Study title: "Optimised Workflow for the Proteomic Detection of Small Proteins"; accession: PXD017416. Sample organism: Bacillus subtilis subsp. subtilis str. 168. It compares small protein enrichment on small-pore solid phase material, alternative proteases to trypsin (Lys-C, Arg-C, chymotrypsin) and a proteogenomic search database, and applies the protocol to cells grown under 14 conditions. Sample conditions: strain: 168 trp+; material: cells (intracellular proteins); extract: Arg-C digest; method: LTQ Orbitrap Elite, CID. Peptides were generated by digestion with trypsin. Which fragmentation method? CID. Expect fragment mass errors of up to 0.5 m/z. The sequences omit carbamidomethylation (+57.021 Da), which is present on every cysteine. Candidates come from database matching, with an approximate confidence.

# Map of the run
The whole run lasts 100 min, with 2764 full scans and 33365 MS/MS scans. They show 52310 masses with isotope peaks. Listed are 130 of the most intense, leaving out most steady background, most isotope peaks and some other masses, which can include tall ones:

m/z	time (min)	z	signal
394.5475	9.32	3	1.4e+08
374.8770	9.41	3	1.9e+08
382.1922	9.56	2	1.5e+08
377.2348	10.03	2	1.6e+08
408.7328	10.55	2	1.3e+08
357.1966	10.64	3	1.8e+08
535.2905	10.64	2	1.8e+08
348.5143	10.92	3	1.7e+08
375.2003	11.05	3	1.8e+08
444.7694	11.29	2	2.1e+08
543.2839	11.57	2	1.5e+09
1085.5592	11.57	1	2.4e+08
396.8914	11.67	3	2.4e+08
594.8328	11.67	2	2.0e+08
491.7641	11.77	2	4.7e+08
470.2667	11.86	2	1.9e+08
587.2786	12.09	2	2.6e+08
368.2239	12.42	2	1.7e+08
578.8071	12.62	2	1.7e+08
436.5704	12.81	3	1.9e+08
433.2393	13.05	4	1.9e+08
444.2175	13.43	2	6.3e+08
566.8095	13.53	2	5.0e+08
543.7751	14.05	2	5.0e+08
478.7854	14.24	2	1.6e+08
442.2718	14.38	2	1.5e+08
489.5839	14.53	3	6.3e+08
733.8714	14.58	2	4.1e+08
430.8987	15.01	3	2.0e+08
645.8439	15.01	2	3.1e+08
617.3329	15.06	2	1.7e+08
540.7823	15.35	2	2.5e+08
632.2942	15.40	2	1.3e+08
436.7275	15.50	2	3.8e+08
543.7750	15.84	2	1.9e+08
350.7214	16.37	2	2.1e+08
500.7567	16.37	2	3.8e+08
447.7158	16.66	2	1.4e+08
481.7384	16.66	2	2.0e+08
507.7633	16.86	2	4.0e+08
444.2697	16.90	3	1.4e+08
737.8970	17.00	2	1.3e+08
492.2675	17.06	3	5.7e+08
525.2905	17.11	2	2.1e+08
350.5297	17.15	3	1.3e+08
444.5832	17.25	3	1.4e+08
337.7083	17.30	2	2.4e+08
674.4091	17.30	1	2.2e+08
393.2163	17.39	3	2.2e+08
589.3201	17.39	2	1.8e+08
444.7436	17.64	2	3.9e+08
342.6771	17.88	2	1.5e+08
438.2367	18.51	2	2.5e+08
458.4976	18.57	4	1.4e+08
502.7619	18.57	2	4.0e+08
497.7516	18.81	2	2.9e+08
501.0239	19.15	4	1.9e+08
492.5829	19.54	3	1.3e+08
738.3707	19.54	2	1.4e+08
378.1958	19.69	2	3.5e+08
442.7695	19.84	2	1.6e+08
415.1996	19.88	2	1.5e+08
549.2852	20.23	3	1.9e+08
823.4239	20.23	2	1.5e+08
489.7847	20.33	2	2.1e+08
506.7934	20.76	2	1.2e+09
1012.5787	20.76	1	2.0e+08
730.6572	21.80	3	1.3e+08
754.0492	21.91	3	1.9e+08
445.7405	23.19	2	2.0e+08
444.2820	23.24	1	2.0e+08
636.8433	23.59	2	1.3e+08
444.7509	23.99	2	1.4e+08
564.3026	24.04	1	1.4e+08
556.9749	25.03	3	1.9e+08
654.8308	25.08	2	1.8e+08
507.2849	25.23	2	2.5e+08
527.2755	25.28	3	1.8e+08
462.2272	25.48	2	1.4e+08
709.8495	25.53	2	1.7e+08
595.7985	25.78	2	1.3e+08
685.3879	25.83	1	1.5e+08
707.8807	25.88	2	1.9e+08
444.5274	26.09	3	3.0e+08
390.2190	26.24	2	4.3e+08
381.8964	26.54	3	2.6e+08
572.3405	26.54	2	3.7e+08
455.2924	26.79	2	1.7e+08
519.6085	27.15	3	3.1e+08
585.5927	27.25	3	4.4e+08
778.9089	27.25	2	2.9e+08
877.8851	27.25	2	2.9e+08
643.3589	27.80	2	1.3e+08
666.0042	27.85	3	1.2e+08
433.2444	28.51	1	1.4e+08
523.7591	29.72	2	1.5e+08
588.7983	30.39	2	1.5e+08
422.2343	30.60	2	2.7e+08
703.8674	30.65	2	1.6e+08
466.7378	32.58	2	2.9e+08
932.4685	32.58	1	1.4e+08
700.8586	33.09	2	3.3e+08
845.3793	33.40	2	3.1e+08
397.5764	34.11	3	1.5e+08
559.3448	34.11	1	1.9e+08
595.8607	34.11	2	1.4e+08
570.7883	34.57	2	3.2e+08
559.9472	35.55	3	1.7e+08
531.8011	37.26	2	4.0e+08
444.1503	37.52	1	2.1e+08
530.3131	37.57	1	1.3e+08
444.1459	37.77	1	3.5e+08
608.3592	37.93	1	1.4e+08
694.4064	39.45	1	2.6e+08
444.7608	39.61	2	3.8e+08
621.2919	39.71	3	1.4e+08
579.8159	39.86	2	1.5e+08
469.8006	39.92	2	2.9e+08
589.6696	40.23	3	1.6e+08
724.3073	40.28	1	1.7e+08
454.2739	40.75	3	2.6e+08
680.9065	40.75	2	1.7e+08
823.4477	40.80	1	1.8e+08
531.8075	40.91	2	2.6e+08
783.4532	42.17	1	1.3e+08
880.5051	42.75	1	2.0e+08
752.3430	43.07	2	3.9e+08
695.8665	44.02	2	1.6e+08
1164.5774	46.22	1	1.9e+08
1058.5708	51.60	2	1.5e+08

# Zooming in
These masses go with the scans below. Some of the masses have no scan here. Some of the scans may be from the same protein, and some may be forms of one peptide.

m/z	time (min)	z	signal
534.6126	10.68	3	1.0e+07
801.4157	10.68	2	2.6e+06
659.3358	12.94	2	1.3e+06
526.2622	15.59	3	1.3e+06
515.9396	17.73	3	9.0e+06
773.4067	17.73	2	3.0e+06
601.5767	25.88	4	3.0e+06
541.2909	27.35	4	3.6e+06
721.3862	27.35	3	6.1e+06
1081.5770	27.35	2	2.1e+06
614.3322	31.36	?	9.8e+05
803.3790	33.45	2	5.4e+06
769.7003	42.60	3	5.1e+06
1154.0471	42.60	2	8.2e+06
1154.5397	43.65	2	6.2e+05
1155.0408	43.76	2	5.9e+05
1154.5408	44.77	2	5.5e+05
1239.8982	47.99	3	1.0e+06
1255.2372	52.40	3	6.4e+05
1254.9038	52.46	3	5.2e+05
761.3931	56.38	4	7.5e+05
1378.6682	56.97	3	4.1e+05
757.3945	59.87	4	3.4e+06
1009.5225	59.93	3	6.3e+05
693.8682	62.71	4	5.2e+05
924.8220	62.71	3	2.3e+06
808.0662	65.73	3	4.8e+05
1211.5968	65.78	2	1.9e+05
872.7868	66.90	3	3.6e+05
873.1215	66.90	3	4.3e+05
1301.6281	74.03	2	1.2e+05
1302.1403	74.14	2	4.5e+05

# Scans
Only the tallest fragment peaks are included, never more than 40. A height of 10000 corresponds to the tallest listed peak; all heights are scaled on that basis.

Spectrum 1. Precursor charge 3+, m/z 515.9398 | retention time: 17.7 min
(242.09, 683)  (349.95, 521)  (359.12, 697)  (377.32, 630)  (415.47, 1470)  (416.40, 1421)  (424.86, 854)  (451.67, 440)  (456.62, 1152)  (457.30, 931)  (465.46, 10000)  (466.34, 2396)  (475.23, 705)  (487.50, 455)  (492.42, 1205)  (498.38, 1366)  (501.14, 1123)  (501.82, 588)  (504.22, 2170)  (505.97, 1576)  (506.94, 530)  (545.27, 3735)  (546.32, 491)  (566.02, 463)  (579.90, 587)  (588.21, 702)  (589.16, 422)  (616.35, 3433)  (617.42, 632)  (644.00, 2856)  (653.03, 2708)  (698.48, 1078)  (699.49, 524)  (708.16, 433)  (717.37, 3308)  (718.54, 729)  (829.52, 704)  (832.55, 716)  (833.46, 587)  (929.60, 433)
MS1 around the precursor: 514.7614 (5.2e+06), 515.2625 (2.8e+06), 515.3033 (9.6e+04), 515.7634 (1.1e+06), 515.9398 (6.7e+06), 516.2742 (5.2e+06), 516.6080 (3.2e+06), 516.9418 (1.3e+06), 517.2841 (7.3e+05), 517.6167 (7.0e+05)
Identified fragments: 545.27 is y4, 616.35 is y5 +A, 717.37 is y6 +T, 424.86 is y7^2 +M, 653.03 is y12^2, 242.09 is b2 +LQ, 698.48 is b7, 349.95 is b7^2, 829.52 is b8 +M, 415.47 is b8^2, 465.46 is b9^2 +T, 501.14 is b10^2 +A, 566.02 is b11^2 +E, 579.90 is y11-18^2, 644.00 is y12-18^2, 492.42 is b10-18^2, 546.32 is y4 M+1, 617.42 is y5 M+1, 718.54 is y6 M+1
Putative peptide: LQKAAGEMTAEQLR (0.99)
Protein: Uncharacterized protein YxjG (yxjG, P42318)

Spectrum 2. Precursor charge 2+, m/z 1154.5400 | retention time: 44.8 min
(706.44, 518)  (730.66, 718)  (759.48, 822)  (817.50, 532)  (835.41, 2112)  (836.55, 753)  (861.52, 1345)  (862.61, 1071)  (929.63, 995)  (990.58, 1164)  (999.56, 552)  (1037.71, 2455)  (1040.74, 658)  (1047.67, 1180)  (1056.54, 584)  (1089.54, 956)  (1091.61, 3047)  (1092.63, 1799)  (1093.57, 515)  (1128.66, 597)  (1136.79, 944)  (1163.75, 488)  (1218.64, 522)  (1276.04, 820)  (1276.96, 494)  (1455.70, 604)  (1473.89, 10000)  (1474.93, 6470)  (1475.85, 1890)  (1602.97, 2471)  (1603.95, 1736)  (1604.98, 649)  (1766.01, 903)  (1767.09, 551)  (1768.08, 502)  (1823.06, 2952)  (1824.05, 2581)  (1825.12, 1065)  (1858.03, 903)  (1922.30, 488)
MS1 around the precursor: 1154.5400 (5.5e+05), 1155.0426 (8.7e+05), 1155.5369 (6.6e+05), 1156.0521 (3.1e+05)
Identified fragments: 730.66 is y6, 861.52 is y7 +M, 990.58 is y8 +E, 1091.61 is y9 +T, 1473.89 is y13, 1602.97 is y14 +Q[Deamidated], 1766.01 is y15 +Y, 1823.06 is y16 +G, 1040.74 is y19^2 +SAV, 706.44 is b7, 835.41 is b8 +Q[Deamidated], 817.50 is b8-18, 1128.66 is b11-18, 836.55 is b8 M+1, 1092.63 is y9 M+1, 1474.93 is y13 M+1, 1603.95 is y14 M+1, 1767.09 is y15 M+1, 1824.05 is y16 M+1
Putative peptide: MPSAVGYQ[Deamidated]PTLATEMGQLQER (0.99)
Protein: ATP synthase subunit beta (atpD, P37809)

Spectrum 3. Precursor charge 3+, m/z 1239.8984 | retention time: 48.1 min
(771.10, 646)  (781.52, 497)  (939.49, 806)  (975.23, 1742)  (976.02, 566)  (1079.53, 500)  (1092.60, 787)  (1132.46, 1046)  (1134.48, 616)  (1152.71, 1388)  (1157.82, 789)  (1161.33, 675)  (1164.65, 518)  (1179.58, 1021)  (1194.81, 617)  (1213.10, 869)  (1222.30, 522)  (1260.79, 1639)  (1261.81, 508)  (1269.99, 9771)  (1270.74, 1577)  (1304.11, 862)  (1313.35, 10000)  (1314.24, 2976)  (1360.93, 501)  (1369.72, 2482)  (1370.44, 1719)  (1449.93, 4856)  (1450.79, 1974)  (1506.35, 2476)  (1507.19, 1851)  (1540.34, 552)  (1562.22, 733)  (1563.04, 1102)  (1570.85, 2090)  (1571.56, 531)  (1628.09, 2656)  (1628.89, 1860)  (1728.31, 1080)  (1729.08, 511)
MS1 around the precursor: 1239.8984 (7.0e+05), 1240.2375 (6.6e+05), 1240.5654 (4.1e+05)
Identified fragments: 1132.46 is y9, 1260.79 is y10 +K, 781.52 is y13^2 +EGN[Deamidated], 1157.82 is y20^2, 1269.99 is y22^2 +PQ, 1313.35 is y23^2 +S, 1370.44 is y24^2 +L, 1449.93 is y25^2 +C, 1570.85 is y27^2 +QL, 1628.09 is y28^2 +D, 1728.31 is y30^2 +SL, 1152.71 is y30^3, 1092.60 is b9, 1179.58 is b10 +S, 1134.48 is b20-18^2, 1261.81 is y10 M+1
Putative peptide: YVSLDQLCLSPQCGFASTEEGN[Deamidated]KLTEEQQWAK (0.40); alternatively YVSLDQLCLSPQ[Deamidated]CGFASTEEGNKLTEEQQWAK (0.20); alternatively YVSLDQLCLSPQCGFASTEEGNKLTEEQ[Deamidated]QWAK (0.10); alternatively YVSLDQLCLSPQCGFASTEEGNKLTEEQQ[Deamidated]WAK (0.10)
The peaks do not settle the modification site.
Protein: Uncharacterized protein YxjG (yxjG, P42318), if the peptide is right

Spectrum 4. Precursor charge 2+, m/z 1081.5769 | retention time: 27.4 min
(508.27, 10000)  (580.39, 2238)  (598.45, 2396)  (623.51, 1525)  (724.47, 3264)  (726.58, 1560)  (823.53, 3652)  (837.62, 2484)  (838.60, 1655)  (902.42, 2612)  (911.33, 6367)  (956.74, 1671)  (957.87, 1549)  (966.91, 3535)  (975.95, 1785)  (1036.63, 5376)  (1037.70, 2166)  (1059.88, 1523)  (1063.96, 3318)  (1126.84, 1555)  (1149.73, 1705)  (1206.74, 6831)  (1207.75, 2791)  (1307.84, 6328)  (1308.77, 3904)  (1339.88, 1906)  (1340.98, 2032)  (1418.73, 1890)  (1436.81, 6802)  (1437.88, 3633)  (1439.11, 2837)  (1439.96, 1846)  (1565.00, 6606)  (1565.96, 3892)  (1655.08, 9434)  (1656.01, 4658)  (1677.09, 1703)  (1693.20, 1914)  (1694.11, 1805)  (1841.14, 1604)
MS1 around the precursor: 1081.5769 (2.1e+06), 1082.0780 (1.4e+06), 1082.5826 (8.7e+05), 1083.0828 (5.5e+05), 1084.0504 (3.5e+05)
Identified fragments: 508.27 is y4, 623.51 is y5 +D, 724.47 is y6 +T, 823.53 is y7 +V, 1036.63 is y9 +NV, 1149.73 is y10 +L, 1206.74 is y11 +G, 1307.84 is y12 +T, 1436.81 is y13 +E, 1565.00 is y14 +K, 911.33 is y16^2 +KQ, 975.95 is y17^2 +E, 598.45 is b5, 726.58 is b6 +K, 956.74 is b8 +ET, 1126.84 is b10 +GL, 1339.88 is b12 +NV, 1655.08 is b15 +VTD, 1841.14 is b17 +GE, 1418.73 is y13-18, 580.39 is b5-18, 837.62 is b7-18, 1037.70 is y9 M+1, 1207.75 is y11 M+1, 1308.77 is y12 M+1, 1437.88 is y13 M+1, 1565.96 is y14 M+1, 1656.01 is b15 M+1
Putative peptide: IVEKQKETGLNVVTDGEFR (0.99)
Protein: Uncharacterized protein YxjG (yxjG, P42318)

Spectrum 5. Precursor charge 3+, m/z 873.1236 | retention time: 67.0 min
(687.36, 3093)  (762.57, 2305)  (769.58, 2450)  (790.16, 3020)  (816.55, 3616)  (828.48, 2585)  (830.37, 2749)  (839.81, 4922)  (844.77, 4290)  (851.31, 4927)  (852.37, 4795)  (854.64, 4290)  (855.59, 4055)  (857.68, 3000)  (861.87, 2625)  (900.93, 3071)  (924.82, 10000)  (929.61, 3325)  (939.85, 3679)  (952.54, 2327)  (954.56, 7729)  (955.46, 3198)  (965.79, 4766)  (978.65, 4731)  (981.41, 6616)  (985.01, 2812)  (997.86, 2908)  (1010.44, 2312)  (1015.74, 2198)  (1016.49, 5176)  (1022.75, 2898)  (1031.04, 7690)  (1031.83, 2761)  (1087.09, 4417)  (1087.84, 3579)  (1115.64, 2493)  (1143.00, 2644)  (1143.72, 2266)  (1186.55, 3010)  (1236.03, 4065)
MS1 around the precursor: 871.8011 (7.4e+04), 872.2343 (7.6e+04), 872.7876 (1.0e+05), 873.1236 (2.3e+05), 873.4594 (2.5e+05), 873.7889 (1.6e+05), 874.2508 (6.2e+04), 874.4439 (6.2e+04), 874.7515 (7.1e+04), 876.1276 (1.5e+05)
Identified fragments: 687.36 is y6, 816.55 is y7 +E, 929.61 is y8 +L, 1115.64 is y10 +GE, 790.16 is y14^2, 839.81 is y15^2 +V, 924.82 is y17^2 +GL, 981.41 is y18^2 +L, 1031.04 is y19^2 +V, 1087.09 is y20^2 +L, 769.58 is b7, 939.85 is b9 +GL, 844.77 is b16^2, 965.79 is b18^2 +LE, 1022.75 is b19^2 +N, 1186.55 is b22^2 +PDD, 1236.03 is b23^2 +V
Putative peptide: SDLQLVLGLVTSKFGELENPDDVK selected as M+1 (0.90)
Protein: Uncharacterized protein YxjG (yxjG, P42318)

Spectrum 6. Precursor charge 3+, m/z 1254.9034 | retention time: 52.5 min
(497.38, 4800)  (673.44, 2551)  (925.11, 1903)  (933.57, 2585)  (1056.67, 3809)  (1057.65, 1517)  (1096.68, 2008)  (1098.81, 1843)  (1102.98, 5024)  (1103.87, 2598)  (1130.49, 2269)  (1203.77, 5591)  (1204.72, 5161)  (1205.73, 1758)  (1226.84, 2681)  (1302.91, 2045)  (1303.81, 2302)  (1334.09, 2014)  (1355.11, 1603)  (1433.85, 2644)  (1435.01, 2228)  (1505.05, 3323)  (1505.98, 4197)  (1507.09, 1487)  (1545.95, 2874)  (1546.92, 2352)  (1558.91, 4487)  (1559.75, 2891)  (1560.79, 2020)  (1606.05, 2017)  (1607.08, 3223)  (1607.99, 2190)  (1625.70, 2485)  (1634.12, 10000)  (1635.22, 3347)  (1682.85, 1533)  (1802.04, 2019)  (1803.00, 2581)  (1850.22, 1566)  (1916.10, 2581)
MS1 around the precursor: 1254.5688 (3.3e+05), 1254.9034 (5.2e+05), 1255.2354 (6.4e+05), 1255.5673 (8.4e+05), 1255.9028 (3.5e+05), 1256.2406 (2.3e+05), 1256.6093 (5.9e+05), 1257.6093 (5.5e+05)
Identified fragments: 497.38 is y5, 1056.67 is y10, 1203.77 is y11 +F, 1302.91 is y12 +V, 1433.85 is y13 +M, 1505.05 is y14 +A, 1606.05 is y15 +T, 925.11 is y17^2 +N[Deamidated]K, 1102.98 is y21^2, 1334.09 is y25^2, 1545.95 is y28^2 +LFY, 673.44 is b6, 933.57 is b8 +LF, 1096.68 is b9 +Y, 1558.91 is b13, 1802.04 is b16 +SGV, 1130.49 is b20^2, 1634.12 is b29^2, 1057.65 is y10 M+1, 1204.72 is y11 M+1, 1435.01 is y13 M+1, 1559.75 is b13 M+1, 1803.00 is b16 M+1
Putative peptide: TREGNDLFYEMSDSGVIN[Deamidated]KTAMVFGQMNEPPGAR (0.35); alternatively TREGNDLFYEMSDSGVINKTAMVFGQ[Deamidated]MNEPPGAR (0.20); alternatively TREGNDLFYEMSDSGVINKTAMVFGQMN[Deamidated]EPPGAR (0.20)
The peaks do not settle the modification site.
Protein: ATP synthase subunit beta (atpD, P37809), if the peptide is right

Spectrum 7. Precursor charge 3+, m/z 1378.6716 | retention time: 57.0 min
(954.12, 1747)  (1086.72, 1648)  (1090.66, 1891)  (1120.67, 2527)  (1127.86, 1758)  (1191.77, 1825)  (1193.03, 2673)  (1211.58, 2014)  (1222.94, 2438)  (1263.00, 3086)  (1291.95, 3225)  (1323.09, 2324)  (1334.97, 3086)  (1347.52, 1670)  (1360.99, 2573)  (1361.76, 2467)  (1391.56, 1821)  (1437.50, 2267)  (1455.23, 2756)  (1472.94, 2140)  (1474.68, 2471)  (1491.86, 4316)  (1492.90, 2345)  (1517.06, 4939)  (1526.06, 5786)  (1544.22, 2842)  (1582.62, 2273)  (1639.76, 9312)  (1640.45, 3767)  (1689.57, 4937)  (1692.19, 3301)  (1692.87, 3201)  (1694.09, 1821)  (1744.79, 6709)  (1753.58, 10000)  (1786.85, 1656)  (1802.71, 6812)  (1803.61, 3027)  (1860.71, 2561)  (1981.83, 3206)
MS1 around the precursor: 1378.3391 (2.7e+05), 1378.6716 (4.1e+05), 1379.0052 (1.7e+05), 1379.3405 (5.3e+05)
Identified fragments: 1120.67 is y10, 1191.77 is y11 +A, 1263.00 is y12 +A, 1491.86 is y14 +DN, 1692.19 is y16 +SI, 1090.66 is y20^2, 1582.62 is y29^2, 1639.76 is y30^2 +N, 1086.72 is b10, 1802.71 is y33^2 or b33^2, 1492.90 is y14 M+1
Putative peptide: FNLGVVQVNN[Deamidated]PQELKSEGNNLFSIDNAAAFEELNGANR (0.25); alternatively FNLGVVQVN[Deamidated]NPQELKSEGNNLFSIDNAAAFEELNGANR (0.15); alternatively FNLGVVQVNNPQELKSEGNNLFSIDN[Deamidated]AAAFEELNGANR (0.10); alternatively FNLGVVQVNNPQ[Deamidated]ELKSEGNNLFSIDNAAAFEELNGANR (0.10)
The peaks do not settle the modification site.
Protein: Flagellar hook-basal body complex protein FlhP (flhP, P39753), if the peptide is right

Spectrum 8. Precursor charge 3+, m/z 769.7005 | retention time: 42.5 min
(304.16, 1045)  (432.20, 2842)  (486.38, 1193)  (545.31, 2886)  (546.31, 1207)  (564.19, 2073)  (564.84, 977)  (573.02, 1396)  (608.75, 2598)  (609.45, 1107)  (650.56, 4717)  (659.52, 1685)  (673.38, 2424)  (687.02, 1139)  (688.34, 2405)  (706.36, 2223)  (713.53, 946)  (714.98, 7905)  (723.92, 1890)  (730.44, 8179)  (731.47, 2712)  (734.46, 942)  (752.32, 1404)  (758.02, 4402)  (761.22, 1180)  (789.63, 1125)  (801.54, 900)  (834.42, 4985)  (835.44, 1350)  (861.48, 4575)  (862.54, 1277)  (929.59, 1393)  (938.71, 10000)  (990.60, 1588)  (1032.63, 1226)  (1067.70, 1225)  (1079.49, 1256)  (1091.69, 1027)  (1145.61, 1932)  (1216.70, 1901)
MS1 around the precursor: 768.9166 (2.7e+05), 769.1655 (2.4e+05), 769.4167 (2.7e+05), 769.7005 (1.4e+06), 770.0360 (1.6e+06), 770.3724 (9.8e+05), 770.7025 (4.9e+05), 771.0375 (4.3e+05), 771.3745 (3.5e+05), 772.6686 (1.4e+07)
Against scan 2, this peptide measures about 0.99 Da lighter. Recurring here: scan 2's b7, y6, y7, y8 and y9.
Identified fragments: 304.16 is y2 +ER, 432.20 is y3 +Q, 545.31 is y4 +L, 673.38 is y5 +Q, 730.44 is y6 +G, 861.48 is y7 +M, 990.60 is y8 +E, 1091.69 is y9 +T, 801.54 is y14^2, 486.38 is b5, 706.36 is b7 +GY, 834.42 is b8 +Q, 1032.63 is b10 +PT, 1145.61 is b11 +L, 1216.70 is b12 +A, 608.75 is b12^2, 659.52 is b13^2 +T, 723.92 is b14^2 +E, 789.63 is b15^2 +M, 938.71 is b18^2 +GQL, 688.34 is b7-18, 650.56 is b13-18^2, 714.98 is b14-18^2, 929.59 is b18-18^2, 546.31 is y4 M+1, 731.47 is y6 M+1, 835.44 is b8 M+1, 862.54 is y7 M+1
Putative peptide: MPSAVGYQPTLATEMGQLQER (0.99)
Protein: ATP synthase subunit beta (atpD, P37809)

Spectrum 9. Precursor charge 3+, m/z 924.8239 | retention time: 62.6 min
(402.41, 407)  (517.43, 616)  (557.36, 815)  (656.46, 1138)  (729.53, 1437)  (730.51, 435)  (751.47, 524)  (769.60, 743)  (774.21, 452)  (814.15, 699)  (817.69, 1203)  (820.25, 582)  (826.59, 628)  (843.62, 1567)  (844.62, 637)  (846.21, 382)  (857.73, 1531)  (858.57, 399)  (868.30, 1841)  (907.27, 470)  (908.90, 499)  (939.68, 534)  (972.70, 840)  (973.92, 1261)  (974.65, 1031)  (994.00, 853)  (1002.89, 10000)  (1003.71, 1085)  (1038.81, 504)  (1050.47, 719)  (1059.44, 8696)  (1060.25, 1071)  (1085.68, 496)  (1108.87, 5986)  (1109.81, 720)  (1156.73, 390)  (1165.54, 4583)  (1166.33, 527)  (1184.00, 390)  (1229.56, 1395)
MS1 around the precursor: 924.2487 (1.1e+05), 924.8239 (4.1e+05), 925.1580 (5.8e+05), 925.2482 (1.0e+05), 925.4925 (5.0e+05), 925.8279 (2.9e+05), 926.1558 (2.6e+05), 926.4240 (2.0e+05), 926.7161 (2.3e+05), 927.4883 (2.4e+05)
Identified fragments: 402.41 is y3 +VKR, 517.43 is y4 +D, 729.53 is y6 +PD, 843.62 is y7 +N, 972.70 is y8 +E, 1085.68 is y9 +L, 774.21 is y13^2, 817.69 is y14^2 +S, 868.30 is y15^2 +T, 973.92 is y17^2 +LV, 1002.89 is y18^2 +G, 1059.44 is y19^2 +L, 1108.87 is y20^2 +V, 1165.54 is y21^2 +L, 1229.56 is y22^2 +Q, 857.73 is y23^3 +L, 557.36 is b5, 656.46 is b6 +V, 769.60 is b7 +L, 826.59 is b8 +G, 939.68 is b9 +L, 1038.81 is b10 +V, 730.51 is y6 M+1
Putative peptide: SDLQLVLGLVTSKFGELENPDDVKR (0.99)
Protein: Uncharacterized protein YxjG (yxjG, P42318)

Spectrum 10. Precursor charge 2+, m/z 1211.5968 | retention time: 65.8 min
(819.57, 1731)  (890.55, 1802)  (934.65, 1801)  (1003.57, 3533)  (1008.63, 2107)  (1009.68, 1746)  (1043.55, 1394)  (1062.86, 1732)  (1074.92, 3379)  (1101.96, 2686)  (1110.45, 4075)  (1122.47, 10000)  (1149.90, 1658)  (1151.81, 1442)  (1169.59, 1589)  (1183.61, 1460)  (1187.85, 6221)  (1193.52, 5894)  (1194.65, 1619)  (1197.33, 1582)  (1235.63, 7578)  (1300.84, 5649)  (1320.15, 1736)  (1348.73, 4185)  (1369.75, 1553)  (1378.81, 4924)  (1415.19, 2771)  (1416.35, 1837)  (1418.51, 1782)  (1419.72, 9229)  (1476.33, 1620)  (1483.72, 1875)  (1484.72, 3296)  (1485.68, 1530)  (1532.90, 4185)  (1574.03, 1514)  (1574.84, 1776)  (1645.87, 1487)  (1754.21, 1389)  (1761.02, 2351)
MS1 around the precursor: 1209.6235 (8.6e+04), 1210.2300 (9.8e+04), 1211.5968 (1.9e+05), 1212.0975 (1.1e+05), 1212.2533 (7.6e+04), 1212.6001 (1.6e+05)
Identified fragments: 819.57 is y7, 934.65 is y8 +D, 1122.47 is y10 +GM, 1235.63 is y11 +L, 1348.73 is y12 +I, 1419.72 is y13 +A, 1532.90 is y14 +I, 1645.87 is y15 +I, 1761.02 is y16 +D, 890.55 is b7, 1003.57 is b8 +I, 1074.92 is b9 +A, 1187.85 is b10 +I, 1300.84 is b11 +L
Putative peptide: YKELQDIIAILGMDELGEEDK (0.90)
Protein: ATP synthase subunit beta (atpD, P37809)

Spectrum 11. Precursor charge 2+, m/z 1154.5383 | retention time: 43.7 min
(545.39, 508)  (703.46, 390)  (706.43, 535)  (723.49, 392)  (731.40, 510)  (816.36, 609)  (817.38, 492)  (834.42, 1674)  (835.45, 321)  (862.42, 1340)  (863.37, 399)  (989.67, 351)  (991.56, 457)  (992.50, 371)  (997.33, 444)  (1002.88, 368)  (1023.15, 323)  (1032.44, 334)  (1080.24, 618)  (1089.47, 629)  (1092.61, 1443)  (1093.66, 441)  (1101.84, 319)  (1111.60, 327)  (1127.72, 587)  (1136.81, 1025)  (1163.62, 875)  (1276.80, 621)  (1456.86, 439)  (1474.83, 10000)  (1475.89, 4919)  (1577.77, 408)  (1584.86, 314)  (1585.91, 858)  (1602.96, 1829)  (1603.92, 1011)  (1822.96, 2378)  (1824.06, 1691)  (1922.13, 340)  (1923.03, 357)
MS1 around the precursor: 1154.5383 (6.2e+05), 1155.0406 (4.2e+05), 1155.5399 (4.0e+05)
The same precursor as scan 2. A modification may sit on another residue here, which would move the fragments between the two sites. Recurring here: scan 2's b7, y14 and y16.
Identified fragments: 545.39 is y4, 731.40 is y6 +GQ[Deamidated], 862.42 is y7 +M, 991.56 is y8 +E, 1092.61 is y9 +T, 1163.62 is y10 +A, 1276.80 is y11 +L, 1474.83 is y13 +PT, 1602.96 is y14 +Q, 1822.96 is y16 +GY, 1922.13 is y17 +V, 997.33 is y18^2 +A, 706.43 is b7, 834.42 is b8 +Q, 1032.44 is b10 +PT, 1577.77 is b15, 1456.86 is y13-18, 1584.86 is y14-18, 1585.91 is y14-17, 1080.24 is y20-18^2, 816.36 is b8-18, 1127.72 is b11-18, 835.45 is b8 M+1, 863.37 is y7 M+1, 1093.66 is y9 M+1, 1475.89 is y13 M+1, 1603.92 is y14 M+1, 1824.06 is y16 M+1, 1923.03 is y17 M+1
Putative peptide: MPSAVGYQPTLATEMGQ[Deamidated]LQER (0.85); alternatively MPSAVGYQPTLATEMGQLQ[Deamidated]ER (0.10)
The peaks do not settle the modification site.
Protein: ATP synthase subunit beta (atpD, P37809)

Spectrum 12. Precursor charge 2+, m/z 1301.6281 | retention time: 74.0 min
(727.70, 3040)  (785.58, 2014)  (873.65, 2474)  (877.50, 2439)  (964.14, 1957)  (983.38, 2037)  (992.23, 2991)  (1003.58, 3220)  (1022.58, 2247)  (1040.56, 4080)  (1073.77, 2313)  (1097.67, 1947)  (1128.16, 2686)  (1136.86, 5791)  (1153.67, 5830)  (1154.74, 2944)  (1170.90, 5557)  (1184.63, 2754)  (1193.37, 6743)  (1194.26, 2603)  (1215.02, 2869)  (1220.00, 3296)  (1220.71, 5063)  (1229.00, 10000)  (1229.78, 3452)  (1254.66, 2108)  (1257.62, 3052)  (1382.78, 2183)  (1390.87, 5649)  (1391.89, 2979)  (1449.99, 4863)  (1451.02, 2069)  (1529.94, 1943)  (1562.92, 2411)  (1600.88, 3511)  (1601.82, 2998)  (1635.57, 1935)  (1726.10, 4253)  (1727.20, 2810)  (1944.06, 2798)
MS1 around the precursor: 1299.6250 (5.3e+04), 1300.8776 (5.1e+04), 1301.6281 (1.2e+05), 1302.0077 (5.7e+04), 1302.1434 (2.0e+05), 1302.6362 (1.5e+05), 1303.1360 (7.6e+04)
Identified fragments: 873.65 is y8, 1073.77 is y10 +AE, 1220.71 is y11 +F, 1449.99 is y13 +TQ, 1562.92 is y14 +L, 1726.10 is y15 +Y, 992.23 is y17^2 +EK, 1170.90 is y20^2 +EID, 877.50 is b7, 1040.56 is b8 +Y, 1153.67 is b9 +L, 1254.66 is b10 +T, 1382.78 is b11 +Q, 1529.94 is b12 +F, 1600.88 is b13 +A, 1944.06 is b16 +ETL, 1136.86 is b19^2 +EKA, 1193.37 is b20^2 +L, 1229.00 is b21^2 +A, 983.38 is y17-18^2, 1022.58 is b8-18, 1154.74 is b9 M+1, 1451.02 is y13 M+1, 1601.82 is b13 M+1, 1727.20 is y15 M+1
Putative peptide: FDEIDEKYLTQFAETLEKALAQ (0.99)
Protein: Protein YtsP (ytsP, O34553)

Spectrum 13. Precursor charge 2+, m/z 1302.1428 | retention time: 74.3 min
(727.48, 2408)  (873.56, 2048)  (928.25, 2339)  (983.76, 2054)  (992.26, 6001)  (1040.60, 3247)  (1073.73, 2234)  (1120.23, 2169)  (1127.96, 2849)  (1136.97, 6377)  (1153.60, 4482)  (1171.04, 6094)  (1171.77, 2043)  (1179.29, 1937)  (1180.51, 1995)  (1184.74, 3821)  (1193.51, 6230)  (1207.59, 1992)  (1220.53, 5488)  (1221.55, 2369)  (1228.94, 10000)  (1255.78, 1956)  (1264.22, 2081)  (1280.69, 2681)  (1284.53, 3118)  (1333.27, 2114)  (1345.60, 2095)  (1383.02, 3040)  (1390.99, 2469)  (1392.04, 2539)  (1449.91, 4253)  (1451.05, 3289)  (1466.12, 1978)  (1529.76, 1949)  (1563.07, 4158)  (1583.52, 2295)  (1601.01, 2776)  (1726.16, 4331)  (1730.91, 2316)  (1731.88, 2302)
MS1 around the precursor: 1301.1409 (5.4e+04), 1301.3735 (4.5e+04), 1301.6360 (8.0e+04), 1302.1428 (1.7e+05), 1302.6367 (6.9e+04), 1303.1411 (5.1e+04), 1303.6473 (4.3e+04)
Identified fragments: 873.56 is y8, 1073.73 is y10 +AE, 1220.53 is y11 +F, 1449.91 is y13 +TQ, 1563.07 is y14 +L, 1726.16 is y15 +Y, 992.26 is y17^2 +EK, 1171.04 is y20^2 +EID, 1040.60 is b8, 1153.60 is b9 +L, 1383.02 is b11 +TQ, 1529.76 is b12 +F, 1601.01 is b13 +A, 1136.97 is b19^2, 1193.51 is b20^2 +L, 1221.55 is y11 M+1, 1451.05 is y13 M+1
Putative peptide: FDEIDEKYLTQFAETLEKALAQ selected as M+1 (0.99)
Protein: Protein YtsP (ytsP, O34553)

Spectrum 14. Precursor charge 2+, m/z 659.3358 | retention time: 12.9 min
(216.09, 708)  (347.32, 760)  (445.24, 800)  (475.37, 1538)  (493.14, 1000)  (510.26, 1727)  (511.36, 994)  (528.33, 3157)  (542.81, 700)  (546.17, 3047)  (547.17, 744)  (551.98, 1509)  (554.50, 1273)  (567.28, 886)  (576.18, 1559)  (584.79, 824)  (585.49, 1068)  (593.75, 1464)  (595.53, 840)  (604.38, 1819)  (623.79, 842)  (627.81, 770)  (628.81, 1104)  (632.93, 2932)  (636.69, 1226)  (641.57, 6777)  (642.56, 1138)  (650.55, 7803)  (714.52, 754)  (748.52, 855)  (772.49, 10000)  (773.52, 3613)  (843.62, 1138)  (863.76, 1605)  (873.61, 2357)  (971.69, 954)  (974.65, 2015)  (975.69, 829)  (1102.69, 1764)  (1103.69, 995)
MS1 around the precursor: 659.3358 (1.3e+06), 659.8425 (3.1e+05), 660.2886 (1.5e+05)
Identified fragments: 347.32 is y3 +KSL, 475.37 is y4 +Q, 604.38 is y5 +E, 772.49 is y7 +PA, 873.61 is y8 +T, 974.65 is y9 +T, 1102.69 is y10 +Q, 551.98 is y10^2, 216.09 is b2 +SQ, 445.24 is b4 +QT, 546.17 is b5 +T, 714.52 is b7 +PA, 843.62 is b8 +E, 542.81 is y10-18^2, 528.33 is b5-18, 650.55 is p-18^2, 547.17 is b5 M+1, 773.52 is y7 M+1, 975.69 is y9 M+1, 1103.69 is y10 M+1
Putative peptide: SQQTTPAEQKSL (0.99)
Protein: Uncharacterized protein YxjG (yxjG, P42318)

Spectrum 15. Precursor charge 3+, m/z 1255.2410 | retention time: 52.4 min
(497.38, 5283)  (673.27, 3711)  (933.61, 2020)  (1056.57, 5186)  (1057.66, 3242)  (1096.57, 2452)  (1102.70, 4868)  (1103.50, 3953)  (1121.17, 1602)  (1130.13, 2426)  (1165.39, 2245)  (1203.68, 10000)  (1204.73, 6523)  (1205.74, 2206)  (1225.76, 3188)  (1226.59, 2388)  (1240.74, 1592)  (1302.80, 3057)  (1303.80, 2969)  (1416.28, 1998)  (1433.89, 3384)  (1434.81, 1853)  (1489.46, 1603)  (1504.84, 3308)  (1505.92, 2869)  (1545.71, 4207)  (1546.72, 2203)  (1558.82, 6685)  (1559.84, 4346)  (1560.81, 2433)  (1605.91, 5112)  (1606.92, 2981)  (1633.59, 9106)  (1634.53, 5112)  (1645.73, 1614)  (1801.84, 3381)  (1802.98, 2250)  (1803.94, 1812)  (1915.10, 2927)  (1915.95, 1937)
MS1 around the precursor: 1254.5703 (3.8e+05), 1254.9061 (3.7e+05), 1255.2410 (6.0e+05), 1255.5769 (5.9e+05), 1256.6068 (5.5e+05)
Identified fragments: 497.38 is y5, 1416.28 is y26^2, 673.27 is b6, 933.61 is b8 +LF, 1096.57 is b9 +Y, 1225.76 is b10 +E, 1558.82 is b13 +MSD, 1645.73 is b14 +S, 1801.84 is b16 +GV, 1915.10 is b17 +I, 1130.13 is b20^2 +N[Deamidated]KT, 1226.59 is b10 M+1, 1559.84 is b13 M+1, 1802.98 is b16 M+1, 1915.95 is b17 M+1
Putative peptide: TREGNDLFYEMSDSGVIN[Deamidated]KTAMVFGQ[Deamidated]MNEPPGAR (0.35); alternatively TREGNDLFYEMSDSGVIN[Deamidated]KTAMVFGQMN[Deamidated]EPPGAR (0.25); alternatively TREGNDLFYEMSDSGVINKTAMVFGQMN[Deamidated]EPPGAR selected as M+1 (0.20)
Protein: ATP synthase subunit beta (atpD, P37809)

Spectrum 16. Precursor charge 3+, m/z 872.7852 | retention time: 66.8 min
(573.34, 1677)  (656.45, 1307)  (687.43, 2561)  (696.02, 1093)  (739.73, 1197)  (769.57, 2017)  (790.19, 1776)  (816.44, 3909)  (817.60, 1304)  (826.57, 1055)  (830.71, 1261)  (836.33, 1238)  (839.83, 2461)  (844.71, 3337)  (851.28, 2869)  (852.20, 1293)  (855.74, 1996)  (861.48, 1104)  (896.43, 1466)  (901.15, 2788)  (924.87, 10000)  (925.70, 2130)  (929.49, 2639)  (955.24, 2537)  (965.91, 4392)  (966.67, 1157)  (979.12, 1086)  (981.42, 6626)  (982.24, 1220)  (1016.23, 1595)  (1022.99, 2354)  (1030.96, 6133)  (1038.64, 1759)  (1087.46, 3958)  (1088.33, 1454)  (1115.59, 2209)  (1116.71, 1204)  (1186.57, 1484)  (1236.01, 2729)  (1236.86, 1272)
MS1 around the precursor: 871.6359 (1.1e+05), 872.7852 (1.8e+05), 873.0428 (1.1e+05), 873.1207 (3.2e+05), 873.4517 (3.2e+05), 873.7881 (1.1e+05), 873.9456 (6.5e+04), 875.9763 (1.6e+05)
Against scan 9, this peptide measures about 156.12 Da lighter. Shared peaks include scan 9's b6, b7, b8 and b10. Shifted by that mass, divided by the ion's charge: scan 9's y6 to 573.34 (y5 here), y7 to 687.43 (y6 here), y8 to 816.44 (y7 here), y9 to 929.49 (y8 here), y13^2 to 696.02 (y12^2 here).
Identified fragments: 573.34 is y5, 687.43 is y6 +N, 816.44 is y7 +E, 929.49 is y8 +L, 1115.59 is y10 +GE, 696.02 is y12^2 +KF, 739.73 is y13^2 +S, 790.19 is y14^2 +T, 924.87 is y17^2 +GLV, 981.42 is y18^2 +L, 1030.96 is y19^2 +V, 1087.46 is y20^2 +L, 656.45 is b6, 769.57 is b7 +L, 826.57 is b8 +G, 1038.64 is b10 +LV, 844.71 is b16^2, 901.15 is b17^2 +L, 965.91 is b18^2 +E, 1236.01 is b23^2, 817.60 is y7 M+1, 1116.71 is y10 M+1
Putative peptide: SDLQLVLGLVTSKFGELENPDDVK (0.99)
Protein: Uncharacterized protein YxjG (yxjG, P42318)

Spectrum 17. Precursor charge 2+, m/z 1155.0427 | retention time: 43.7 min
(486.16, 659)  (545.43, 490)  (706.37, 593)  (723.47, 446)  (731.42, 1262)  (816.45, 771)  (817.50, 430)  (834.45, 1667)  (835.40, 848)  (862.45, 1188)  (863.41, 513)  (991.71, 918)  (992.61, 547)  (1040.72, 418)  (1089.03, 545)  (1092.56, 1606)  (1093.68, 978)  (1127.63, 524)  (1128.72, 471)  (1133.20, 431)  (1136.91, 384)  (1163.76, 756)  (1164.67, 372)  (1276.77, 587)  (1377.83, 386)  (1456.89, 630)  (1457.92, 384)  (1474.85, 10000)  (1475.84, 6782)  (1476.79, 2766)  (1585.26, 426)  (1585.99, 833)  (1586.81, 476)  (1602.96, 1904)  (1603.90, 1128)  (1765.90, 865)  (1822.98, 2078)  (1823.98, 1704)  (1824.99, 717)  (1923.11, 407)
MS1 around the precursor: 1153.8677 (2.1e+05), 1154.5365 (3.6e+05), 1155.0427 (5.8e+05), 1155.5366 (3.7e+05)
Identified fragments: 545.43 is y4, 731.42 is y6 +GQ[Deamidated], 862.45 is y7 +M, 991.71 is y8 +E, 1092.56 is y9 +T, 1163.76 is y10 +A, 1276.77 is y11 +L, 1377.83 is y12 +T, 1474.85 is y13 +P, 1602.96 is y14 +Q, 1765.90 is y15 +Y, 1822.98 is y16 +G, 1040.72 is y19^2 +SAV, 1089.03 is y20^2 +P, 486.16 is b5, 706.37 is b7 +GY, 834.45 is b8 +Q, 1456.89 is y13-18, 1585.99 is y14-17, 816.45 is b8-18, 1127.63 is b11-18, 835.40 is b8 M+1, 863.41 is y7 M+1, 992.61 is y8 M+1, 1093.68 is y9 M+1, 1164.67 is y10 M+1, 1457.92 is y13-18 M+1, 1475.84 is y13 M+1, 1586.81 is y14-17 M+1, 1603.90 is y14 M+1, 1823.98 is y16 M+1
Putative peptide: MPSAVGYQPTLATEMGQ[Deamidated]LQER selected as M+1 (0.70); alternatively MPSAVGYQPTLATEMGQLQ[Deamidated]ER selected as M+1 (0.20)
Protein: ATP synthase subunit beta (atpD, P37809)

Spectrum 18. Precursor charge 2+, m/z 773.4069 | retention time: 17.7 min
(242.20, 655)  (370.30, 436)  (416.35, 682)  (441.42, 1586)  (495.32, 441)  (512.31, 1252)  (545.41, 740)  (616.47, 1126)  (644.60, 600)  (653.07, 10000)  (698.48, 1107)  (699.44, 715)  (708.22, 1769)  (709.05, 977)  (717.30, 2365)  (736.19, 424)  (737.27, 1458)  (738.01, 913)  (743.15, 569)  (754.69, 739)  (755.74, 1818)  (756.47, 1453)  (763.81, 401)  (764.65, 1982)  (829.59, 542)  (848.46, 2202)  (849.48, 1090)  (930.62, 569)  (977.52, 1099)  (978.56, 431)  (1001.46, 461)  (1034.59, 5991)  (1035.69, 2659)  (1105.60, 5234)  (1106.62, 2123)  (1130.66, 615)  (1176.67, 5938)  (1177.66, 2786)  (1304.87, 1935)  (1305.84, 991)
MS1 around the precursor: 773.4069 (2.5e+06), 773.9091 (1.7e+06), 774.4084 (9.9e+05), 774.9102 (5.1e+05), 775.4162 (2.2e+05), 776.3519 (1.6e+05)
The same neutral mass as scan 1, in a different charge state and at about the same time. Shared peaks include that scan's b2, b7, b8, y4, y5 and y12^2.
Identified fragments: 416.35 is y3 +QLR, 545.41 is y4 +E, 616.47 is y5 +A, 848.46 is y7 +MT, 977.52 is y8 +E, 1034.59 is y9 +G, 1105.60 is y10 +A, 1176.67 is y11 +A, 1304.87 is y12 +K, 653.07 is y12^2, 242.20 is b2 +LQ, 370.30 is b3 +K, 441.42 is b4 +A, 512.31 is b5 +A, 698.48 is b7 +GE, 829.59 is b8 +M, 930.62 is b9 +T, 1001.46 is b10 +A, 1130.66 is b11 +E, 495.32 is b5-17, 717.30 is y13^2 or y6, 764.65 is p-18^2, 849.48 is y7 M+1, 978.56 is y8 M+1, 1035.69 is y9 M+1, 1106.62 is y10 M+1, 1177.66 is y11 M+1, 1305.84 is y12 M+1
Putative peptide: LQKAAGEMTAEQLR (0.99)
Protein: Uncharacterized protein YxjG (yxjG, P42318)

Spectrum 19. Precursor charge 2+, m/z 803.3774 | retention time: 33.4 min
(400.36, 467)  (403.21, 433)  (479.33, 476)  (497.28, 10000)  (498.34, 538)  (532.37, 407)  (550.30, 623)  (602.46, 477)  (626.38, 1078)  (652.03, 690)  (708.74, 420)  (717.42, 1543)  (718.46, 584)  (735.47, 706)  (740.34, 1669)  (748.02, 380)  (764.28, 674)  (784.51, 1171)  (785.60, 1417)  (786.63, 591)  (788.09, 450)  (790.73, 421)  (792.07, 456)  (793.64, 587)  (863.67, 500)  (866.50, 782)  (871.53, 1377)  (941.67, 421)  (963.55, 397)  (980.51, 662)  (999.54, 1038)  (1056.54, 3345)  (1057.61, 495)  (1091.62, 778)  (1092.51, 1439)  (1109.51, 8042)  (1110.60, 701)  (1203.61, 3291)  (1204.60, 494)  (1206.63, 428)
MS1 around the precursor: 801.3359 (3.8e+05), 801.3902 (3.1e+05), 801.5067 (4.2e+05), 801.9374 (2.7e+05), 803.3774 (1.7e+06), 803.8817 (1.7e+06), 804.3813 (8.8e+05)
Identified fragments: 400.36 is y4, 497.28 is y5 +P, 626.38 is y6 +E, 740.34 is y7 +N, 871.53 is y8 +M, 999.54 is y9 +Q, 1056.54 is y10 +G, 1203.61 is y11 +F, 602.46 is y11^2, 652.03 is y12^2 +V, 403.21 is b4, 550.30 is b5 +F, 735.47 is b7 +GQ, 866.50 is b8 +M, 980.51 is b9 +N, 1109.51 is b10 +E, 1206.63 is b11 +P, 479.33 is y5-18, 532.37 is b5-18, 963.55 is b9-17, 1091.62 is b10-18, 1092.51 is b10-17, 717.42 is b7-18 or y13^2, 498.34 is y5 M+1, 1057.61 is y10 M+1, 1110.60 is b10 M+1, 1204.60 is y11 M+1
Putative peptide: TAMVFGQMNEPPGAR (0.99)
Protein: ATP synthase subunit beta (atpD, P37809)

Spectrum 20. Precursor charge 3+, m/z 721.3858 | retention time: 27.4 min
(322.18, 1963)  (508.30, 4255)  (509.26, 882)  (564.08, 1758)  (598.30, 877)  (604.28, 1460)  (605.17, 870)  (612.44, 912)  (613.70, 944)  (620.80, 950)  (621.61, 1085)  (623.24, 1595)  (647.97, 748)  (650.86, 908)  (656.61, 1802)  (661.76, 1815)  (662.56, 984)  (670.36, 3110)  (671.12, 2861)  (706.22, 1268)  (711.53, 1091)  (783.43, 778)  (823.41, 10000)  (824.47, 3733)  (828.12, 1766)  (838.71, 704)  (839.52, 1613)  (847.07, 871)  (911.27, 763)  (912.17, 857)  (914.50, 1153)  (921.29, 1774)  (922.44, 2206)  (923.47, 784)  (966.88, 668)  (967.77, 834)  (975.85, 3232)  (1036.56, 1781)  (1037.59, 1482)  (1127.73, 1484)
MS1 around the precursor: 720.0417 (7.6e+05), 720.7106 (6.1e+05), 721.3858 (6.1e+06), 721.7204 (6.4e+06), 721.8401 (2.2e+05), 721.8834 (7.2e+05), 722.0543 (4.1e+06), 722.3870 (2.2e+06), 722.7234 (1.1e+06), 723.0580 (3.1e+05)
Same neutral mass as scan 4, in a different charge state and at about the same time. Recurring here: scan 4's b5, y4, y5, y7, y9, y16^2 and y17^2.
Identified fragments: 322.18 is y2 +FR, 508.30 is y4 +GE, 623.24 is y5 +D, 823.41 is y7 +VT, 922.44 is y8 +V, 1036.56 is y9 +N, 604.28 is y11^2 +GL, 847.07 is y15^2, 911.27 is y16^2 +K, 975.85 is y17^2 +E, 650.86 is y17^3, 598.30 is b5, 564.08 is b10^2, 620.80 is b11^2 +N, 670.36 is b12^2 +V, 828.12 is b15^2 +VTD, 921.29 is b17^2 +GE, 706.22 is y6-18, 912.17 is b17-18^2, 509.26 is y4 M+1, 824.47 is y7 M+1, 923.47 is y8 M+1, 1037.59 is y9 M+1
Putative peptide: IVEKQKETGLNVVTDGEFR (0.99)
Protein: Uncharacterized protein YxjG (yxjG, P42318)

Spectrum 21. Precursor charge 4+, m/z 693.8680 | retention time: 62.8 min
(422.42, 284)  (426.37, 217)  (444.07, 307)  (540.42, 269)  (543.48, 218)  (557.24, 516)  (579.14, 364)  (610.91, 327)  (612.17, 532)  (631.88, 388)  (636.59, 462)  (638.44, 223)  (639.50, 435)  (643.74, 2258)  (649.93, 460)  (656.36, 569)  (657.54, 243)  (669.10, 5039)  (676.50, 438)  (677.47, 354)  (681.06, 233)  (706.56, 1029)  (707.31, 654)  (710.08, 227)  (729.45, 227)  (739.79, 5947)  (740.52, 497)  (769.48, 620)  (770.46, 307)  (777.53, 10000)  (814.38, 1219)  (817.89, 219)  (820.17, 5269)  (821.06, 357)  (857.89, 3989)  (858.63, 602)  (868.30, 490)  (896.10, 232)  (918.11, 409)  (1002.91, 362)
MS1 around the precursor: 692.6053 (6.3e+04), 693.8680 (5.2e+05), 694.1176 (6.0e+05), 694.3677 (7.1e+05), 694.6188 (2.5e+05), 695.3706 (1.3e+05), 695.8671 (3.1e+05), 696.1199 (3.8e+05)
The same neutral mass as scan 9, at another charge and at about the same time. Recurring here: that scan's b5, b6, b7, y6 and y23^3.
Identified fragments: 729.45 is y6, 710.08 is y12^2, 706.56 is y19^3, 739.79 is y20^3 +V, 777.53 is y21^3 +L, 820.17 is y22^3 +Q, 857.89 is y23^3 +L, 444.07 is b4, 557.24 is b5 +L, 656.36 is b6 +V, 769.48 is b7 +L, 643.74 is y17-18^3, 669.10 is b13-18^2 or y18^3, 657.54 is b6 M+1, 770.46 is b7 M+1
Putative peptide: SDLQLVLGLVTSKFGELENPDDVKR (0.99)
Protein: Uncharacterized protein YxjG (yxjG, P42318)

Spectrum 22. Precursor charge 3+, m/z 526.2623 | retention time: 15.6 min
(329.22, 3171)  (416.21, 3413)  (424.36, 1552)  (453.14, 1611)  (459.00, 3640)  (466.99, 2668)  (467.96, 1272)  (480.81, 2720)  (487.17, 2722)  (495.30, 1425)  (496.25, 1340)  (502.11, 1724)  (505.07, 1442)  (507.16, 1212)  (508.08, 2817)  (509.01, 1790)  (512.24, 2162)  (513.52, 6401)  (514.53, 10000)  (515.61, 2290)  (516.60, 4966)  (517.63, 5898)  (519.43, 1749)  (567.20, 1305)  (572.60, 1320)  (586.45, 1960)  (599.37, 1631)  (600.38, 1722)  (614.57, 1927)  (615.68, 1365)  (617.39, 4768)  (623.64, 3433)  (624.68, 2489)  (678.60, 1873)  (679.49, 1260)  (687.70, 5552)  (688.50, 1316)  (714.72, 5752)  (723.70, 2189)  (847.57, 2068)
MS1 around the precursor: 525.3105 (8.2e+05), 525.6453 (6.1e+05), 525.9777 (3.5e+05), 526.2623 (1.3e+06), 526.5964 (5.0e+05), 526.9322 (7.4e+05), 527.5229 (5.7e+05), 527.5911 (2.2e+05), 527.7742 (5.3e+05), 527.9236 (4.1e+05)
Identified fragments: 329.22 is y3 +PGR, 416.21 is y4 +S, 617.39 is y6 +SN, 459.00 is y9^2 +ADL, 847.57 is b8, 424.36 is b8^2, 480.81 is b9^2 +L, 599.37 is y6-18, 600.38 is y6-17, 512.24 is b5-18 or y5-18
Putative peptide: VKSSQMADLSNSPGR (0.90)
Protein: Probable cytosol aminopeptidase (pepA, O32106)

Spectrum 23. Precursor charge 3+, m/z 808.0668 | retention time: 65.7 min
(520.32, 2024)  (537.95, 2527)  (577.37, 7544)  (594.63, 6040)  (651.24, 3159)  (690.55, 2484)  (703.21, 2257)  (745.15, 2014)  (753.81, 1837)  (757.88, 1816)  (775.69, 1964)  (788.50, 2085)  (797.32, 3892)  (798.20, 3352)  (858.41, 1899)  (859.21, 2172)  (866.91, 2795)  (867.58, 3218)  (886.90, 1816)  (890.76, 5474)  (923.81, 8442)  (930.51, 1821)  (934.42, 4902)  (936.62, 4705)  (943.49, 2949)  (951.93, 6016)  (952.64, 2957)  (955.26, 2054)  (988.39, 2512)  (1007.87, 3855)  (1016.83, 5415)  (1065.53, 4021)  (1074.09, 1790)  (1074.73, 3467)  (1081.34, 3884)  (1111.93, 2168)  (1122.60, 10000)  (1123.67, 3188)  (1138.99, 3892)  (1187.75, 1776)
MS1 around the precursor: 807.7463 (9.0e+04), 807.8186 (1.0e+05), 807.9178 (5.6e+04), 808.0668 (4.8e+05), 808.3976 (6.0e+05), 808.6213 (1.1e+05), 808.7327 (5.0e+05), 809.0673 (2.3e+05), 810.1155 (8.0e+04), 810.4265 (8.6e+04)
Same neutral mass as scan 10, at another charge and at about the same time. Recurring here: scan 10's b9, b10, y8 and y10.
Identified fragments: 520.32 is y4, 577.37 is y5 +G, 690.55 is y6 +L, 934.42 is y8 +DE, 1065.53 is y9 +M, 1122.60 is y10 +G, 1074.73 is b9, 537.95 is b9^2, 1187.75 is b10 +I, 594.63 is b10^2, 651.24 is b11^2 +L, 745.15 is b13^2 +GM, 866.91 is b15^2 +DE, 923.81 is b16^2 +L, 951.93 is b17^2 +G, 1016.83 is b18^2 +E, 1081.34 is b19^2 +E, 1138.99 is b20^2 +D, 1123.67 is y10 M+1
Putative peptide: YKELQDIIAILGMDELGEEDK (0.99)
Protein: ATP synthase subunit beta (atpD, P37809)

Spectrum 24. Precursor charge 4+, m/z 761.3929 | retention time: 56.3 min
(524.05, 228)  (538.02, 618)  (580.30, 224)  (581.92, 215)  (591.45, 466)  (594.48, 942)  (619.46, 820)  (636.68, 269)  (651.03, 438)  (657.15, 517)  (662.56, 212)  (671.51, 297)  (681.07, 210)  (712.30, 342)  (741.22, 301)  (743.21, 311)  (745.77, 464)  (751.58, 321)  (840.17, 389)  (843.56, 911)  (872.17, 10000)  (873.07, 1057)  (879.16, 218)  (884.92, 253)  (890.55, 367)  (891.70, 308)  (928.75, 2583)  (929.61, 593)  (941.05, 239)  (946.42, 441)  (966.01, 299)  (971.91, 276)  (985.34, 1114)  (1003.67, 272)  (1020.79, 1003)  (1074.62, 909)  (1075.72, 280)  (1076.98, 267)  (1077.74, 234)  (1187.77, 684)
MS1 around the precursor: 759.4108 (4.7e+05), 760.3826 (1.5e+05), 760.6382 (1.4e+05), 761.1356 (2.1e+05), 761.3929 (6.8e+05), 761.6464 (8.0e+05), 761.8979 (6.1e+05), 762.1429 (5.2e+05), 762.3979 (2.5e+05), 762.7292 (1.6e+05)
Compared with scan 10, the neutral mass is about 620.36 Da heavier. Shared peaks include that scan's b7, b8, b9 and b10.
Identified fragments: 751.58 is y6, 843.56 is y14^2, 872.17 is y15^2 +G, 928.75 is y16^2 +L, 619.46 is y16^3, 985.34 is y17^2 +I, 1020.79 is y18^2 +A, 662.56 is b5, 890.55 is b7 +DI, 1003.67 is b8 +I, 1074.62 is b9 +A, 1187.77 is b10 +I, 594.48 is b10^2, 1075.72 is b9 M+1
Putative peptide: YKELQDIIAILGM[Oxidation]DELGEEDKLVVHR (0.90)
Protein: ATP synthase subunit beta (atpD, P37809)

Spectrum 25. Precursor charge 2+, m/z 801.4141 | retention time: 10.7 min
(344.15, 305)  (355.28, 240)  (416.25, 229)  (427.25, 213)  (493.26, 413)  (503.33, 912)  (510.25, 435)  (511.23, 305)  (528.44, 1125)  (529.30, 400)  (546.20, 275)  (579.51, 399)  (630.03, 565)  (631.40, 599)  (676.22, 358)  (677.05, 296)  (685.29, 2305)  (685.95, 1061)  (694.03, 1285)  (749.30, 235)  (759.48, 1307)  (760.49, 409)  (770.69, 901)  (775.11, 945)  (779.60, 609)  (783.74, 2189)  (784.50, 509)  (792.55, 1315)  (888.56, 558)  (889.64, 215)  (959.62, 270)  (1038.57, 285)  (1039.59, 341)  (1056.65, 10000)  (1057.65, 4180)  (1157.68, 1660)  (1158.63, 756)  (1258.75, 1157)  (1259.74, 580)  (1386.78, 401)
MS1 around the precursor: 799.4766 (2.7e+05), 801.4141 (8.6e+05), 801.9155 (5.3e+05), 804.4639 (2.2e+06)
Relative to scan 14, the neutral mass is about 284.16 Da heavier. Shared peaks include scan 14's b5. Moved by the same mass: that scan's y3 to 631.40 (y5 here), y4 to 759.48 (y6 here), y5 to 888.56 (y7 here), y7 to 1056.65 (y9 here), y8 to 1157.68 (y10 here).
Identified fragments: 416.25 is y3 +LQR, 503.33 is y4 +S, 631.40 is y5 +K, 759.48 is y6 +Q, 888.56 is y7 +E, 959.62 is y8 +A, 1056.65 is y9 +P, 1157.68 is y10 +T, 579.51 is y10^2, 1258.75 is y11 +T, 630.03 is y11^2, 1386.78 is y12 +Q, 694.03 is y12^2, 344.15 is b3 +SQQ, 546.20 is b5 +TT, 1038.57 is y9-18, 1039.59 is y9-17, 427.25 is b4-18, 792.55 is p-18^2, 760.49 is y6 M+1, 889.64 is y7 M+1, 1057.65 is y9 M+1, 1259.74 is y11 M+1
Putative peptide: SQQTTPAEQKSLQR (0.99)
Protein: Uncharacterized protein YxjG (yxjG, P42318)

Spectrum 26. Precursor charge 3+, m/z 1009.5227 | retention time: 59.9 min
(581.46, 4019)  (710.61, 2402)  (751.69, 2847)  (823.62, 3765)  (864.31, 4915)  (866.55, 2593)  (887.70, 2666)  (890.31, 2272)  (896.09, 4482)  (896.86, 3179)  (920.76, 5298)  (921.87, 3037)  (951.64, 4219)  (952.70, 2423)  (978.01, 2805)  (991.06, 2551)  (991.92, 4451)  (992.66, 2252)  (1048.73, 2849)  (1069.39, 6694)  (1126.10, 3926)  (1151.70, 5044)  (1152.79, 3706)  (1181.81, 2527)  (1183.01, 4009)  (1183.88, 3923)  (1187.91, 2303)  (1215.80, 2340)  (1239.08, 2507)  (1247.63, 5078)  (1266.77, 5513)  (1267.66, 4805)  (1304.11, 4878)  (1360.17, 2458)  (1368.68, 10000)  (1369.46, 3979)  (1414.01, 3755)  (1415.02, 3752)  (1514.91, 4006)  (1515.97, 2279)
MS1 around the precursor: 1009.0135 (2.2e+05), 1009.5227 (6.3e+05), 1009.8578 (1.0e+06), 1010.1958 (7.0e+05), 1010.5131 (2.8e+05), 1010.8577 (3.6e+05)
Compared with scan 24, the neutral mass is about 16.00 Da lighter. The peaks in common include that scan's b7, b10 and y6. Moved by the same mass, divided by the ion's charge: that scan's y15^2 to 864.31, y16^2 to 920.76.
Identified fragments: 751.69 is y6, 866.55 is y7 +D, 1181.81 is y10 +GEE, 864.31 is y15^2, 920.76 is y16^2 +L, 1069.39 is y19^2 +IAI, 1126.10 is y20^2 +I, 1183.01 is y21^2 +D, 1247.63 is y22^2 +Q, 1304.11 is y23^2 +L, 1368.68 is y24^2 +E, 890.31 is b7, 1187.91 is b10 +IAI
Putative peptide: YKELQDIIAILGMDELGEEDKLVVHR (0.90)
Protein: ATP synthase subunit beta (atpD, P37809)

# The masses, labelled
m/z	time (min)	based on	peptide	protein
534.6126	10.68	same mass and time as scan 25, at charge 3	SQQTTPAEQKSLQR	yxjG
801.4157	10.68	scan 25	SQQTTPAEQKSLQR	yxjG
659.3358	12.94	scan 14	SQQTTPAEQKSL	yxjG
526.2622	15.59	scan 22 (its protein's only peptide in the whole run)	VKSSQMADLSNSPGR	pepA (rests on one peptide)
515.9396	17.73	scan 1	LQKAAGEMTAEQLR	yxjG
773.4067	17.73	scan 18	LQKAAGEMTAEQLR	yxjG
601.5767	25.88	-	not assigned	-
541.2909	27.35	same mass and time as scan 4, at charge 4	IVEKQKETGLNVVTDGEFR	yxjG
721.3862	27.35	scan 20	IVEKQKETGLNVVTDGEFR	yxjG
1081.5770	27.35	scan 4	IVEKQKETGLNVVTDGEFR	yxjG
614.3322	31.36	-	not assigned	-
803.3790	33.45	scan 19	TAMVFGQMNEPPGAR	atpD
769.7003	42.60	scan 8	MPSAVGYQPTLATEMGQLQER	atpD
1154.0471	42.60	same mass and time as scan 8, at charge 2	MPSAVGYQPTLATEMGQLQER	atpD
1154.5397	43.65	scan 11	MPSAVGYQPTLATEMGQ[Deamidated]LQER (site uncertain)	atpD
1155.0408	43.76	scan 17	MPSAVGYQPTLATEMGQ[Deamidated]LQER selected as M+1 (uncertain)	atpD
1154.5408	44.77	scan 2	MPSAVGYQ[Deamidated]PTLATEMGQLQER	atpD
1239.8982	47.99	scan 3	YVSLDQLCLSPQCGFASTEEGN[Deamidated]KLTEEQQWAK (only a guess)	yxjG, if the peptide is right
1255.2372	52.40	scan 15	TREGNDLFYEMSDSGVIN[Deamidated]KTAMVFGQ[Deamidated]MNEPPGAR (modification uncertain)	atpD
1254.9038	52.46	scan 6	TREGNDLFYEMSDSGVIN[Deamidated]KTAMVFGQMNEPPGAR (only a guess)	atpD, if the peptide is right
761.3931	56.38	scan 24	YKELQDIIAILGM[Oxidation]DELGEEDKLVVHR	atpD
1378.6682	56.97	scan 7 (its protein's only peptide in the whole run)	FNLGVVQVNN[Deamidated]PQELKSEGNNLFSIDNAAAFEELNGANR (only a guess)	flhP, if the peptide is right (rests on one peptide)
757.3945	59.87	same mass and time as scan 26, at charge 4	YKELQDIIAILGMDELGEEDKLVVHR	atpD
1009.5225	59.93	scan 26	YKELQDIIAILGMDELGEEDKLVVHR	atpD
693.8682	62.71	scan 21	SDLQLVLGLVTSKFGELENPDDVKR	yxjG
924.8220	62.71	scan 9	SDLQLVLGLVTSKFGELENPDDVKR	yxjG
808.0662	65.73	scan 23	YKELQDIIAILGMDELGEEDK	atpD
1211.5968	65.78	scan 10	YKELQDIIAILGMDELGEEDK	atpD
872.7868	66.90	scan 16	SDLQLVLGLVTSKFGELENPDDVK	yxjG
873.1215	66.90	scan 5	SDLQLVLGLVTSKFGELENPDDVK selected as M+1	yxjG
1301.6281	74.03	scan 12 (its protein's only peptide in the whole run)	FDEIDEKYLTQFAETLEKALAQ	ytsP (rests on one peptide)
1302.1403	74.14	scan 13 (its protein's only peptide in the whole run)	FDEIDEKYLTQFAETLEKALAQ selected as M+1	ytsP (rests on one peptide)

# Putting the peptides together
- Scans 1, 4, 5, 9, 14, 16, 18, 20, 21 and 25: 6 peptides of Uncharacterized protein YxjG (yxjG, P42318). These scans cover residues 2-15, 39-52, 62-80 and 302-326 of its 378 residues. Scan 3 may belong here too.
- Scans 2, 8, 10, 11, 15, 17, 19, 23, 24 and 26: 5 peptides of ATP synthase subunit beta (atpD, P37809). These scans cover residues 192-225, 271-291 and 377-402 of its 473 residues. Scan 6 may belong here too.